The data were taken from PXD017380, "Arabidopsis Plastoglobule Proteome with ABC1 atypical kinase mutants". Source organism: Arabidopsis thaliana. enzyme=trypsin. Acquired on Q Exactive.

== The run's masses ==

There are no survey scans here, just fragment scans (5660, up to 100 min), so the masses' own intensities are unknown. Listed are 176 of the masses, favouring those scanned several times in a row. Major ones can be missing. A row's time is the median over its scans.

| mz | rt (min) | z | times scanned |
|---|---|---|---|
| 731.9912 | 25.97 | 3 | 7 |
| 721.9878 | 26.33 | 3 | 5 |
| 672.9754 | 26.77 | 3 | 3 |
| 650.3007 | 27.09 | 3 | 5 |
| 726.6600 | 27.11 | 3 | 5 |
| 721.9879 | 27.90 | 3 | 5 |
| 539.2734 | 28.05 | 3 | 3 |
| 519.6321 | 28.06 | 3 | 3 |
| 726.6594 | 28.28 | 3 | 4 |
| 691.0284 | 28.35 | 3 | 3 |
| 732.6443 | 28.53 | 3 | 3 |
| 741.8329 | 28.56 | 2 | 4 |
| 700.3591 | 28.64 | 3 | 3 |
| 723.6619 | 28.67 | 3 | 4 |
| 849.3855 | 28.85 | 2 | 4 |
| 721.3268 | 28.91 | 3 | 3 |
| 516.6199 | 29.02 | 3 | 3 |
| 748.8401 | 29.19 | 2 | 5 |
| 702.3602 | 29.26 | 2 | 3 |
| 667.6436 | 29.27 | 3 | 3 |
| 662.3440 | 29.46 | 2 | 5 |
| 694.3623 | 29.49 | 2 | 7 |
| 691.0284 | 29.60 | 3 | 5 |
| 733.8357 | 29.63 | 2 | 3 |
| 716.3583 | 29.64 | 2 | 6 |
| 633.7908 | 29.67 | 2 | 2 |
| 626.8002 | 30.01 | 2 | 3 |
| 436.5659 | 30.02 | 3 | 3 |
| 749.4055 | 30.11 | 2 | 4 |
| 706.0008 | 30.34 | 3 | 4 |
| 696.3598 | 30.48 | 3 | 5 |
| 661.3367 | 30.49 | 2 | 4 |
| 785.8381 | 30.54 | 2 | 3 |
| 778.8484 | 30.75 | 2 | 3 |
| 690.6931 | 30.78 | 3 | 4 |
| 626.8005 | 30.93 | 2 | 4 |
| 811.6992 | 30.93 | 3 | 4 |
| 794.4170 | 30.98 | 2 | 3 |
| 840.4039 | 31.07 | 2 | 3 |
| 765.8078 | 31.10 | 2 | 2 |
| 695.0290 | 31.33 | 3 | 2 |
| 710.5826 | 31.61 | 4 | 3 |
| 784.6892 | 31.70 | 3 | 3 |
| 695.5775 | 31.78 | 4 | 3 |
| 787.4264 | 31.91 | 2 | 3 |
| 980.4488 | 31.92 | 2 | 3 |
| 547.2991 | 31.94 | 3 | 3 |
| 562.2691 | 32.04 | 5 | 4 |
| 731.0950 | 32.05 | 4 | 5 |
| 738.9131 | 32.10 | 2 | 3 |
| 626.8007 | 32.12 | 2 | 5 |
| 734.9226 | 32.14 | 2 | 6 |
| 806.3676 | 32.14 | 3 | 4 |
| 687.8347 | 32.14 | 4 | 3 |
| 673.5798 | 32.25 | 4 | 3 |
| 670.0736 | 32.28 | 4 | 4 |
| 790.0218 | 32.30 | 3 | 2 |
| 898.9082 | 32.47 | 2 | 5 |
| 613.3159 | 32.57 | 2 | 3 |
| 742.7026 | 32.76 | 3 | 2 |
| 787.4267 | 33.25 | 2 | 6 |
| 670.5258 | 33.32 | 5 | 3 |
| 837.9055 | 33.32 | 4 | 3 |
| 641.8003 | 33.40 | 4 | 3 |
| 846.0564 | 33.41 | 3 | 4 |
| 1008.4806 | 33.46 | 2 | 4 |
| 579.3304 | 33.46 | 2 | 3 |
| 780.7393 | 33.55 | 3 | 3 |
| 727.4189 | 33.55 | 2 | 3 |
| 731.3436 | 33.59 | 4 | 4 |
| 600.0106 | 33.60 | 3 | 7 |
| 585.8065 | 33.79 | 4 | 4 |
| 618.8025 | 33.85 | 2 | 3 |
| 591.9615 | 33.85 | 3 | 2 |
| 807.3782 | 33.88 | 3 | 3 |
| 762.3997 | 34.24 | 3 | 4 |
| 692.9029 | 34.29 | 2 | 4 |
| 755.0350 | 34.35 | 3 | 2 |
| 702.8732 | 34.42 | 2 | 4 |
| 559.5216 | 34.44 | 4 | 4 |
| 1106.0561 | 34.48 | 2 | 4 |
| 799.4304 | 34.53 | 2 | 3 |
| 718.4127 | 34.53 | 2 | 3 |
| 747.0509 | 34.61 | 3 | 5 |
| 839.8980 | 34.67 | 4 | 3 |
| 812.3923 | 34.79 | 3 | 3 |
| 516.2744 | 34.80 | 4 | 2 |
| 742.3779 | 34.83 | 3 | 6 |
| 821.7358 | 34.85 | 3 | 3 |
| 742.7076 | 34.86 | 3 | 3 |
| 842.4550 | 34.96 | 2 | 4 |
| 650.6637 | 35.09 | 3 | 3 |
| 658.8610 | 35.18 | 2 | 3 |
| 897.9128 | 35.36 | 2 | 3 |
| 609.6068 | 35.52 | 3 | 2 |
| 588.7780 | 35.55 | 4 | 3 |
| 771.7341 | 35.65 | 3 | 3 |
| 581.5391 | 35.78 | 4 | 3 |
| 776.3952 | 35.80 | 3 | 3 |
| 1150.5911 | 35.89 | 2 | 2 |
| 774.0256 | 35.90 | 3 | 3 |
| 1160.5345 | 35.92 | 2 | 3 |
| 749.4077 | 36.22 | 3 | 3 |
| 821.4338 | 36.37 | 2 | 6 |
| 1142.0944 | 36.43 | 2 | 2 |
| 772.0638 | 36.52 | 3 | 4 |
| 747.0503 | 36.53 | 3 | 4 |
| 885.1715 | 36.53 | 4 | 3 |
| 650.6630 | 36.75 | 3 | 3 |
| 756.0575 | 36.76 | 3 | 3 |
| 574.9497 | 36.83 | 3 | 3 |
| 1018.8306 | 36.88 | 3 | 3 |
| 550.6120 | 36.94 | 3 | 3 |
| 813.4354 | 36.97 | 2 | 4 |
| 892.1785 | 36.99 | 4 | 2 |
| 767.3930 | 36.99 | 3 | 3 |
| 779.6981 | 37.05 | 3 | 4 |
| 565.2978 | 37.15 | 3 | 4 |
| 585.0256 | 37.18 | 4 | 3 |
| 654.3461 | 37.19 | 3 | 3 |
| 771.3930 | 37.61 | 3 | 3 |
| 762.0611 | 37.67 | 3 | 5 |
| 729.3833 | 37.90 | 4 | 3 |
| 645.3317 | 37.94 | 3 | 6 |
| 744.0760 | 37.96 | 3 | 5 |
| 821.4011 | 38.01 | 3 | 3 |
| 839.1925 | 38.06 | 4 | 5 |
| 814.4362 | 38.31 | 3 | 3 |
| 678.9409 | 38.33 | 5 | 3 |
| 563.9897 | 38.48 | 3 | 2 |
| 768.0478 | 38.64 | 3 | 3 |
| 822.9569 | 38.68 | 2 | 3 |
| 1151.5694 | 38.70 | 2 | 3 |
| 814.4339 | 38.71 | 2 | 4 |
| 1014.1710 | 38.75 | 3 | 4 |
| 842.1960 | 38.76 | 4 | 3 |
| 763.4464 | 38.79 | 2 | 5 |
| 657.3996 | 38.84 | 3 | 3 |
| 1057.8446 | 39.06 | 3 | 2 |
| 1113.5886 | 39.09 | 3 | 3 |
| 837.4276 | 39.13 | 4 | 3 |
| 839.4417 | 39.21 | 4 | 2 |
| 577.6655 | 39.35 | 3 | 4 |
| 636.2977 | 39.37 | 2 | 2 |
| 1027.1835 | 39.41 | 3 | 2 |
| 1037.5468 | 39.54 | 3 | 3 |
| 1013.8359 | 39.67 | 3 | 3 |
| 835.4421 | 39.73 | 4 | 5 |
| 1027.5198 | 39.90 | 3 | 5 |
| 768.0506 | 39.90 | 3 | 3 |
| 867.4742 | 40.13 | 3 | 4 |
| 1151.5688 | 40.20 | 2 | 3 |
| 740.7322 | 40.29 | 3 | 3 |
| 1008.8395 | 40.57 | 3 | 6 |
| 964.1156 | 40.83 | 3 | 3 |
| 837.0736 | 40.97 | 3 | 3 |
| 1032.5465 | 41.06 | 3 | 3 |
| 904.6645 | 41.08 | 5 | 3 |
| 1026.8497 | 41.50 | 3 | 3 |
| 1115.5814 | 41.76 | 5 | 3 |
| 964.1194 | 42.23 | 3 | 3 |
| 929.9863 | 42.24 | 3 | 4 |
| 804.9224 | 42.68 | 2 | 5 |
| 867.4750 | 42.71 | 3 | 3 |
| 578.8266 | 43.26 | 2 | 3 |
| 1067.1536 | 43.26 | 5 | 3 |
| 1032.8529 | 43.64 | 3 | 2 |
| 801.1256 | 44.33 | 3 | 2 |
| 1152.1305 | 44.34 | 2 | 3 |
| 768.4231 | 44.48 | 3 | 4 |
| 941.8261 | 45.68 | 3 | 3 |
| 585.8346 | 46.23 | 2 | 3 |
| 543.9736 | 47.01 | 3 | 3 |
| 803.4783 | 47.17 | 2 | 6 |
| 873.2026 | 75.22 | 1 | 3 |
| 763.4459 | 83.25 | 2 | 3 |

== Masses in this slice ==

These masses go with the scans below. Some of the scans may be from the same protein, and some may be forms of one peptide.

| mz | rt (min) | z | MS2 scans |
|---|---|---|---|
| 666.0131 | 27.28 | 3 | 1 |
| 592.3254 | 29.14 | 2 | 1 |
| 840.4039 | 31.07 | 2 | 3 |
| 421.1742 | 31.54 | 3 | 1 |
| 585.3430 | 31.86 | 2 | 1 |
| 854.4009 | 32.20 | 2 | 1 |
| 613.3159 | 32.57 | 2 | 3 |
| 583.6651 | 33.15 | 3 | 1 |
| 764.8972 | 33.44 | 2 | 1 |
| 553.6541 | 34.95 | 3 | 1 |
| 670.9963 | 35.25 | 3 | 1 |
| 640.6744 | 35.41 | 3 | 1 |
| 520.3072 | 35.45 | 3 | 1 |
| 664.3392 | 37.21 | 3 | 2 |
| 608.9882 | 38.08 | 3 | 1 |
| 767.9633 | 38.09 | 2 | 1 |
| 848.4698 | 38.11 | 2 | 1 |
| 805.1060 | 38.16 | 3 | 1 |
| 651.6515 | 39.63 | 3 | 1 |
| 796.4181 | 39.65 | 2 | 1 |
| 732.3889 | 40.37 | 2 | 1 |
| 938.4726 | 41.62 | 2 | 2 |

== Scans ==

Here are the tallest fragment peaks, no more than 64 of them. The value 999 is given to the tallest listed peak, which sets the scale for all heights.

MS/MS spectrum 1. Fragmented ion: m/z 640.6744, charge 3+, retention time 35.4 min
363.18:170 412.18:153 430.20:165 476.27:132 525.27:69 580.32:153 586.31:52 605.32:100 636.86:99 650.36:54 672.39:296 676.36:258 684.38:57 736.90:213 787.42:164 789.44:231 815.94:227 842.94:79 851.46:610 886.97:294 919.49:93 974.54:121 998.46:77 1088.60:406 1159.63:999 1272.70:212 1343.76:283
Peak annotations:
363.18,y3 +SEK
476.27,y4 +L
605.32,y5 +E
676.36,y6 +A
789.44,y7 +L
974.54,y8 +K[+57.0215]
1088.60,y9 +N
1159.63,y10 +A
580.32,y10²⁺
1272.70,y11 +I
636.86,y11²⁺
1343.76,y12 +A
672.39,y12²⁺
736.90,y13²⁺ +E
787.42,y14²⁺ +T
815.94,y15²⁺ +G
851.46,y16²⁺ +A
886.97,y17²⁺ +A
842.94,y16-NH3²⁺
Proposed sequence: FAAGTEAIANK[+57.0215]LAELSEK, probability 0.90
From: Phosphoglycerate kinase 1, chloroplastic (PGK1, Q9LD57)

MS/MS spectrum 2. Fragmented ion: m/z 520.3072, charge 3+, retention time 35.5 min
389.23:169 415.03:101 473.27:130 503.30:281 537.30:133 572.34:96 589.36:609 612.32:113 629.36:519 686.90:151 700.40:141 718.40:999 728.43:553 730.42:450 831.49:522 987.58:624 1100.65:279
Peak annotations:
589.36,y5
718.40,y6 +E
831.49,y7 +I
987.58,y9 +GV
1100.65,y10 +I
686.90,y12²⁺ +SK[+57.0215]
730.42,y13²⁺ +S
572.34,b5
629.36,b6 +G
728.43,b7 +V
700.40,y6-H2O
612.32,b6-NH3
473.27,internal SSK[+57.0215]I
Proposed sequence: VSSK[+57.0215]IGVIESLLEK, probability 0.75
From: Phosphoglycerate kinase 1, chloroplastic (PGK1, Q9LD57) (or a close relative), if the peptide is right

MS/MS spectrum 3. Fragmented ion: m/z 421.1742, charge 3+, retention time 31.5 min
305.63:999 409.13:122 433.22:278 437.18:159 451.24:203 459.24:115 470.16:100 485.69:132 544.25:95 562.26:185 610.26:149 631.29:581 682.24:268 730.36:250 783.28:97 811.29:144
Peak annotations:
451.24,y3 +EFR
437.18,y7²⁺
485.69,y8²⁺ +P
682.24,b7
811.29,b8 +E
433.22,y3-H2O
562.26,y4-H2O
Proposed sequence: SGFPGPDEEFR with an aluminium ion in place of three protons (+23.958 Da) (unlocalised), probability 0.40
From: Uncharacterized methyltransferase At2g41040, chloroplastic (At2g41040, Q0WPT7), if the peptide is right

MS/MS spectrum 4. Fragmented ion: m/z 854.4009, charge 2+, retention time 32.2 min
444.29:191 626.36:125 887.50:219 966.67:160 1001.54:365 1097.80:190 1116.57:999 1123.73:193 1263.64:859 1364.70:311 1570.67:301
Peak annotations:
444.29,y4
887.50,y8
1001.54,y9 +N
1116.57,y10 +D
1263.64,y11 +F
Proposed sequence: NDNTFDNS[+27.9949]TNIAVVR, probability 0.25; NDNTFDNST[+27.9949]NIAVVR, probability 0.10
From: Uncharacterized methyltransferase At2g41040, chloroplastic (At2g41040, Q0WPT7), if the peptide is right

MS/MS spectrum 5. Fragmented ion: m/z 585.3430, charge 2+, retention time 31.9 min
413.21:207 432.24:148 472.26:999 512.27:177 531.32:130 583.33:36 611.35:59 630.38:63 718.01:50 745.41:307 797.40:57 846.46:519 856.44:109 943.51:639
Peak annotations:
432.24,y4
531.32,y5 +V
630.38,y6 +V
745.41,y7 +D
846.46,y8 +T
943.51,y9 +P
472.26,y9²⁺
413.21,internal PTDV
512.27,internal PTDVV
Proposed sequence: LLPTDVVVADK, probability 0.99
From: Phosphoglycerate kinase 1, chloroplastic (PGK1, Q9LD57)

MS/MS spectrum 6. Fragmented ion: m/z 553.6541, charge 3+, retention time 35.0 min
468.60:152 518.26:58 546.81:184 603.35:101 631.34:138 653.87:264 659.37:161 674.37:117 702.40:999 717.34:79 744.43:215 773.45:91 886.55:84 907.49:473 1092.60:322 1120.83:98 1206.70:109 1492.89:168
Peak annotations:
518.26,y5
631.34,y6 +I
744.43,y7 +L
907.49,y8 +Y
1092.60,y9 +K[+57.0215]
546.81,y9²⁺
603.35,y10²⁺ +I
653.87,y11²⁺ +T
702.40,y12²⁺ +P
468.60,y12³⁺
773.45,internal PTIK[+57.0215]YL
Proposed sequence: AAIPTIK[+57.0215]YLIENGAK, probability 0.90
From: Phosphoglycerate kinase 1, chloroplastic (PGK1, Q9LD57)

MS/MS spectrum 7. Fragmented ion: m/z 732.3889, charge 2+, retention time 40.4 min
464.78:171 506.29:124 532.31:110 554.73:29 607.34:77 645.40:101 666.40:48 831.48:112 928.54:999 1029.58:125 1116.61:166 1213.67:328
Peak annotations:
532.31,y4
645.40,y5 +I
831.48,y6 +W
928.54,y7 +P
464.78,y7²⁺
1029.58,y8 +T
1116.61,y9 +S
1213.67,y10 +P
607.34,y10²⁺
506.29,y8-H2O²⁺
666.40,internal PWIIR
Proposed sequence: YSPSTPWIIRPF, probability 0.99
From: Uncharacterized methyltransferase At2g41040, chloroplastic (At2g41040, Q0WPT7)

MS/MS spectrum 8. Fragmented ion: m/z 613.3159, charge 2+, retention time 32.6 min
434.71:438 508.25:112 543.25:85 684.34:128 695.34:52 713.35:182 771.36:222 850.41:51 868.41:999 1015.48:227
Peak annotations:
684.34,y7
771.36,y8 +S
868.41,y9 +P
434.71,y9²⁺
1015.48,y10 +F
508.25,y10²⁺
850.41,y9-H2O
543.25,internal PSGSVD
Proposed sequence: LPFPSGSVDAVH, probability 0.90
From: Uncharacterized methyltransferase At2g41040, chloroplastic (At2g41040, Q0WPT7)

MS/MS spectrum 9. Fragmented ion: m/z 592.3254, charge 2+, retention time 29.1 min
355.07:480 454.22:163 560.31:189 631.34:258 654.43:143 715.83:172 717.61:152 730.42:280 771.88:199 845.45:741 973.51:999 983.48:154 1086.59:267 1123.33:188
Peak annotations:
560.31,y5
730.42,y7 +VA
845.45,y8 +D
973.51,y9 +Q
1086.59,y10 +L
Proposed sequence: PLQDVAANISR, probability 0.99
From: Probable plastid-lipid-associated protein 3, chloroplastic (PAP3, O82291)

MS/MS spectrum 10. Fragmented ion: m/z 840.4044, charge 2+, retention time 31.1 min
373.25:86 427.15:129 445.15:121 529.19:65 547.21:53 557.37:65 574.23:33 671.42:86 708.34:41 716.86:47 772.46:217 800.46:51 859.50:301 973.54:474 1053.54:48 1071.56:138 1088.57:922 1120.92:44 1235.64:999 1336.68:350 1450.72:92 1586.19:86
Peak annotations:
373.25,y3 +VVR
557.37,y5 +IA
671.42,y6 +N
772.46,y7 +T
859.50,y8 +S
973.54,y9 +N
1088.57,y10 +D
1235.64,y11 +F
1336.68,y12 +T
1450.72,y13 +N
1071.56,y10-NH3
716.86,y13-H2O²⁺
574.23,b5-H2O
Proposed sequence: NDNTFDNSTNIAVVR, probability 0.99
From: Uncharacterized methyltransferase At2g41040, chloroplastic (At2g41040, Q0WPT7)

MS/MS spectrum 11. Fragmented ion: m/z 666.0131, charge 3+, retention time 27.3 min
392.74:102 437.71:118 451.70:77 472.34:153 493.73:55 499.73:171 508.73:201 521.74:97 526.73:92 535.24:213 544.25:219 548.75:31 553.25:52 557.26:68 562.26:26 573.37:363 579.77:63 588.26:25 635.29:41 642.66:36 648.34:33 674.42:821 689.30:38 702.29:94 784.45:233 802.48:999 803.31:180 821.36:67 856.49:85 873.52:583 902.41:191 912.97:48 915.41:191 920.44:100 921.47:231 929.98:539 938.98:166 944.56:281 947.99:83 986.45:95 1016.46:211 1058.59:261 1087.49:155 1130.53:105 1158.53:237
Peak annotations: none made
Proposed sequence: no peptide assigned

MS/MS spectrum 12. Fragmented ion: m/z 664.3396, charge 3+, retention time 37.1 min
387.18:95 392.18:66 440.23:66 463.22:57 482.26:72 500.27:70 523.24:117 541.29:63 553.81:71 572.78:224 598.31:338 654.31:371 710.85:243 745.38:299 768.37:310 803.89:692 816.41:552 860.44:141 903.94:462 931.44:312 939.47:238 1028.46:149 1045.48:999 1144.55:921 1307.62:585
Peak annotations:
440.23,y3 +AH[+57.0215]R
541.29,y4 +T
598.31,y5 +G
745.38,y6 +F
816.41,y7 +A
931.44,y8 +D
1045.48,y9 +N
523.24,y9²⁺
1144.55,y10 +V
572.78,y10²⁺
1307.62,y11 +Y
654.31,y11²⁺
710.85,y12²⁺ +L
768.37,y13²⁺ +D
803.89,y14²⁺ +A
860.44,y15²⁺ +L
903.94,y16²⁺ +S
939.47,y17²⁺ +A
1028.46,y9-NH3
392.18,internal DLY
Proposed sequence: LASLADLYVNDAFGTAH[+57.0215]R, probability 0.70
From: Phosphoglycerate kinase 1, chloroplastic (PGK1, Q9LD57) (or a close relative), if the peptide is right

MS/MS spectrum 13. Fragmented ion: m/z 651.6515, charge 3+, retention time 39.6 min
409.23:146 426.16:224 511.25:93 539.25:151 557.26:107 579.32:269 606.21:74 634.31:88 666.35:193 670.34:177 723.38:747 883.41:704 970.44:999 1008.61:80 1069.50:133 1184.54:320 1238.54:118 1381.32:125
Peak annotations:
409.23,y3 +FSR
579.32,y5 +GL
666.35,y6 +S
723.38,y7 +G
883.41,y8 +C[+57.0215]
970.44,y9 +S
1069.50,y10 +V
1184.54,y11 +D
557.26,b6
670.34,b7 +L
426.16,b5-H2O
539.25,b6-H2O
Proposed sequence: EAEGGLLVDVSC[+57.0215]GSGLFSR, probability 0.99
From: Uncharacterized methyltransferase At2g41040, chloroplastic (At2g41040, Q0WPT7)

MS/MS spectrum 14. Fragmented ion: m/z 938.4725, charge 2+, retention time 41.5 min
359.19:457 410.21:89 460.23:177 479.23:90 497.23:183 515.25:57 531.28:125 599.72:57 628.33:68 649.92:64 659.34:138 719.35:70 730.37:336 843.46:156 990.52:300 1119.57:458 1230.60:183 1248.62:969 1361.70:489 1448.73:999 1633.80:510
Peak annotations:
359.19,y3 +PDK
460.23,y4 +T
531.28,y5 +A
659.34,y6 +Q
730.37,y7 +A
843.46,y8 +L
990.52,y9 +F
1119.57,y10 +E
1248.62,y11 +E
1361.70,y12 +L
1448.73,y13 +S
1633.80,y15 +GQ
515.25,b5
628.33,b6 +L
1230.60,y11-H2O
410.21,b4-H2O
497.23,b5-H2O
Proposed sequence: EIGQSLEEFLAQATPDK, probability 0.99
From: Sedoheptulose-1,7-bisphosphatase, chloroplastic (At3g55800, P46283)

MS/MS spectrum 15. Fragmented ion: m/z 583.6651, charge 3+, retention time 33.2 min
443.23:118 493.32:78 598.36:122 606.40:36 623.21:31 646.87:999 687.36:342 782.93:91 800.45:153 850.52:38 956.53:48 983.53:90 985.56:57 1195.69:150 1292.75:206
Peak annotations:
443.23,y4
687.36,y6 +PF
800.45,y7 +L
985.56,y8 +K[+57.0215]
1195.69,y10 +PL
598.36,y10²⁺
1292.75,y11 +P
646.87,y11²⁺
782.93,y14²⁺ +SGQ
606.40,internal PPLK[+57.0215]L
Proposed sequence: ALSGQPPLK[+57.0215]LPFPGNR, probability 0.40
From: Probable plastid-lipid-associated protein 3, chloroplastic (PAP3, O82291), if the peptide is right

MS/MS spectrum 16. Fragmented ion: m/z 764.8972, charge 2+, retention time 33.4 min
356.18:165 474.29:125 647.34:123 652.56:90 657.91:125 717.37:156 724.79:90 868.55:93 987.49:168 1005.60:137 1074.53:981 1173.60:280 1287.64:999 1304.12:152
Peak annotations:
474.29,y3 +WIR
717.37,y6 +AGD
987.49,y9 +GNV
1074.53,y10 +S
1173.60,y11 +V
1287.64,y12 +N
Proposed sequence: LQNVSGNVAGDWIR, probability 0.90
From: Putative 3'(2'),5'-bisphosphate nucleotidase, mitochondrial (At4g05090, Q9M0Y6)

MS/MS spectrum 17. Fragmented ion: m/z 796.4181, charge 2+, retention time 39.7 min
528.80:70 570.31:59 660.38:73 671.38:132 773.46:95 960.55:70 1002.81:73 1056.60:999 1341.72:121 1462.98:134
Relative to scan 7, this peptide measures about 128.06 Da heavier. Shifted by that mass, divided by the ion's charge: that scan's y4 to 660.38 (y5 here), y5 to 773.46 (y6 here), y7 to 1056.60 (y8 here), y7²⁺ to 528.80 (y8²⁺ here), y10 to 1341.72 (y11 here).
Peak annotations:
660.38,y5
773.46,y6 +I
1056.60,y8 +PW
528.80,y8²⁺
1341.72,y11 +PST
671.38,y11²⁺
570.31,y9-H2O²⁺
Proposed sequence: YSPSTPWIIRPFQ, probability 0.90
From: Uncharacterized methyltransferase At2g41040, chloroplastic (At2g41040, Q0WPT7)

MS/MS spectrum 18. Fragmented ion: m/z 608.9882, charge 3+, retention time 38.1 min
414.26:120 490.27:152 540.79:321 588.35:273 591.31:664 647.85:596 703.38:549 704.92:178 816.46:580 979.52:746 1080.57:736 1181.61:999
Peak annotations:
588.35,y4
703.38,y5 +D
816.46,y6 +L
979.52,y7 +Y
490.27,y7²⁺
1080.57,y8 +T
540.79,y8²⁺
1181.61,y9 +T
591.31,y9²⁺
647.85,y10²⁺ +L
Proposed sequence: GSSWLLTTYLDK[+57.0215]DLR, probability 0.65
From: Probable plastid-lipid-associated protein 3, chloroplastic (PAP3, O82291), if the peptide is right

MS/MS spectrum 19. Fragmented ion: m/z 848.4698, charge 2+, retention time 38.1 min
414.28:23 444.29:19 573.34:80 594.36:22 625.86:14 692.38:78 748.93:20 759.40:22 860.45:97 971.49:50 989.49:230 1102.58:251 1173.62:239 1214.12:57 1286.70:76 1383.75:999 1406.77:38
Peak annotations:
444.29,y4
573.34,y5 +E
759.40,y7 +AD
860.45,y8 +T
989.49,y9 +E
1102.58,y10 +I
1173.62,y11 +A
1286.70,y12 +L
1383.75,y13 +P
692.38,y13²⁺
748.93,y14²⁺ +L
594.36,b7
971.49,y9-H2O
Proposed sequence: AAGLPLAIETADEGLVR, probability 0.99
From: NADPH-dependent alkenal/one oxidoreductase, chloroplastic (AOR, Q9ZUC1)

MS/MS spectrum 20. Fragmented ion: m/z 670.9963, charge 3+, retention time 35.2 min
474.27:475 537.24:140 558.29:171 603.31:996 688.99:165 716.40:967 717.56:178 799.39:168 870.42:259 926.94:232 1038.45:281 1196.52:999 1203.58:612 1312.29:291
Peak annotations:
474.27,y4
603.31,y5 +E
716.40,y6 +L
1203.58,y11
870.42,y16²⁺
1196.52,b12
Proposed sequence: ASIGDNHLSDADVLEAIDR, probability 0.90
From: Putative 3'(2'),5'-bisphosphate nucleotidase, mitochondrial (At4g05090, Q9M0Y6)

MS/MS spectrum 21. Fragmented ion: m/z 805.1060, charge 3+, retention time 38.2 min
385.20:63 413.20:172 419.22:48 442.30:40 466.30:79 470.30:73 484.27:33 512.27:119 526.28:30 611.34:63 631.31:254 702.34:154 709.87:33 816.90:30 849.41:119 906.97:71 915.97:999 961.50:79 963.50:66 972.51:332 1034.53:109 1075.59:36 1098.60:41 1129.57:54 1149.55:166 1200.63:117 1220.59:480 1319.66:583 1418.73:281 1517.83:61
Peak annotations:
419.22,y4
631.31,y6 +PD
702.34,y7 +A
849.41,y8 +F
1034.53,y9 +K[+57.0215]
1149.55,y10 +D
1220.59,y11 +A
1319.66,y12 +V
1418.73,y13 +V
709.87,y13²⁺
915.97,y17²⁺
972.51,y18²⁺ +L
470.30,b5
963.50,y18-H2O²⁺
413.20,internal PTDV
512.27,internal PTDVV
Proposed sequence: GVSLLLPTDVVVADK[+57.0215]FAPDANSK, probability 0.90
From: Phosphoglycerate kinase 1, chloroplastic (PGK1, Q9LD57)

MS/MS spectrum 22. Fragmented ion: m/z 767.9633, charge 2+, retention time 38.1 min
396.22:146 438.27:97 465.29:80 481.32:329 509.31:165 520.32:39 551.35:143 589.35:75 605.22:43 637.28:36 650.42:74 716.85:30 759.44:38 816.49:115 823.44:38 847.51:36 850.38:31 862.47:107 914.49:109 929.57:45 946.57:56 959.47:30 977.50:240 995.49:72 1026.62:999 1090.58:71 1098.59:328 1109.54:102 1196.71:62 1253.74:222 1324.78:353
Peak annotations:
589.35,y5
816.49,y8 +GAV
929.57,y9 +I
465.29,y9²⁺
1026.62,y10 +P
1196.71,y12 +GL
1253.74,y13 +G
1324.78,y14 +A
396.22,b5
509.31,b6 +L
847.51,b10
946.57,b11 +V
759.44,p-NH3²⁺
438.27,internal PIGAV
Proposed sequence: PLAGGLPIGAVLVTEK, probability 0.99
From: Acetylornithine aminotransferase, chloroplastic/mitochondrial (WIN1, Q9M8M7)

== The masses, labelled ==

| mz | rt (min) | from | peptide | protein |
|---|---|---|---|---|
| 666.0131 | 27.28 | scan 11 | unknown | - |
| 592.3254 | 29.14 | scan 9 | PLQDVAANISR | PAP3 |
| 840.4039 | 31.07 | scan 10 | NDNTFDNSTNIAVVR | At2g41040 |
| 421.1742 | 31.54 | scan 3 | SGFPGPDEEFR, carrying an aluminium ion in place of three protons (+23.958 Da) at an undetermined site (only a guess) | At2g41040, if the peptide is right |
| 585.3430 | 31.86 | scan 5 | LLPTDVVVADK | PGK1 |
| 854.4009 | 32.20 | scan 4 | NDNTFDNS[+27.9949]TNIAVVR (only a guess) | At2g41040, if the peptide is right |
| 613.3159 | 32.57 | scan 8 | LPFPSGSVDAVH | At2g41040 |
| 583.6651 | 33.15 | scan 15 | ALSGQPPLK[+57.0215]LPFPGNR (only a guess) | PAP3, if the peptide is right |
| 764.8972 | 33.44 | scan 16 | LQNVSGNVAGDWIR | At4g05090 |
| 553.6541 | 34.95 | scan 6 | AAIPTIK[+57.0215]YLIENGAK | PGK1 |
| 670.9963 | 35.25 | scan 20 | ASIGDNHLSDADVLEAIDR | At4g05090 |
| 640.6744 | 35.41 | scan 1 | FAAGTEAIANK[+57.0215]LAELSEK | PGK1 |
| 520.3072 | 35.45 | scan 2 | VSSK[+57.0215]IGVIESLLEK (uncertain) | PGK1 (or a close relative), if the peptide is right |
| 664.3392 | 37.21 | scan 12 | LASLADLYVNDAFGTAH[+57.0215]R (uncertain) | PGK1 (or a close relative), if the peptide is right |
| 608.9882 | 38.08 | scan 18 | GSSWLLTTYLDK[+57.0215]DLR (uncertain) | PAP3, if the peptide is right |
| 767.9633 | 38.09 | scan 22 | PLAGGLPIGAVLVTEK | WIN1 |
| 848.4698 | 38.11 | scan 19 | AAGLPLAIETADEGLVR | AOR |
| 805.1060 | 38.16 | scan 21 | GVSLLLPTDVVVADK[+57.0215]FAPDANSK | PGK1 |
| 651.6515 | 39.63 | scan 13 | EAEGGLLVDVSC[+57.0215]GSGLFSR | At2g41040 |
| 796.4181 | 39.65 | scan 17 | YSPSTPWIIRPFQ | At2g41040 |
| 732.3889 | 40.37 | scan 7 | YSPSTPWIIRPF | At2g41040 |
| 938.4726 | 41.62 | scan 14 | EIGQSLEEFLAQATPDK | At3g55800 |

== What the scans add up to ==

- Scans 1, 5, 6 and 21: 4 peptides of Phosphoglycerate kinase 1, chloroplastic (PGK1, Q9LD57). These scans cover residues 119-133, 337-359 and 407-424 of its 481 residues. Scans 2 and 12 may belong here too.
- Scans 7, 8, 10, 13 and 17: 5 peptides of Uncharacterized methyltransferase At2g41040, chloroplastic (At2g41040, Q0WPT7). These scans cover residues 182-200, 230-244, 250-261 and 297-309 of its 352 residues. Scans 3 and 4 may belong here too.
- Scans 16 and 20: 2 peptides of Putative 3'(2'),5'-bisphosphate nucleotidase, mitochondrial (At4g05090, Q9M0Y6). These scans cover residues 137-155 and 238-251 of its 397 residues.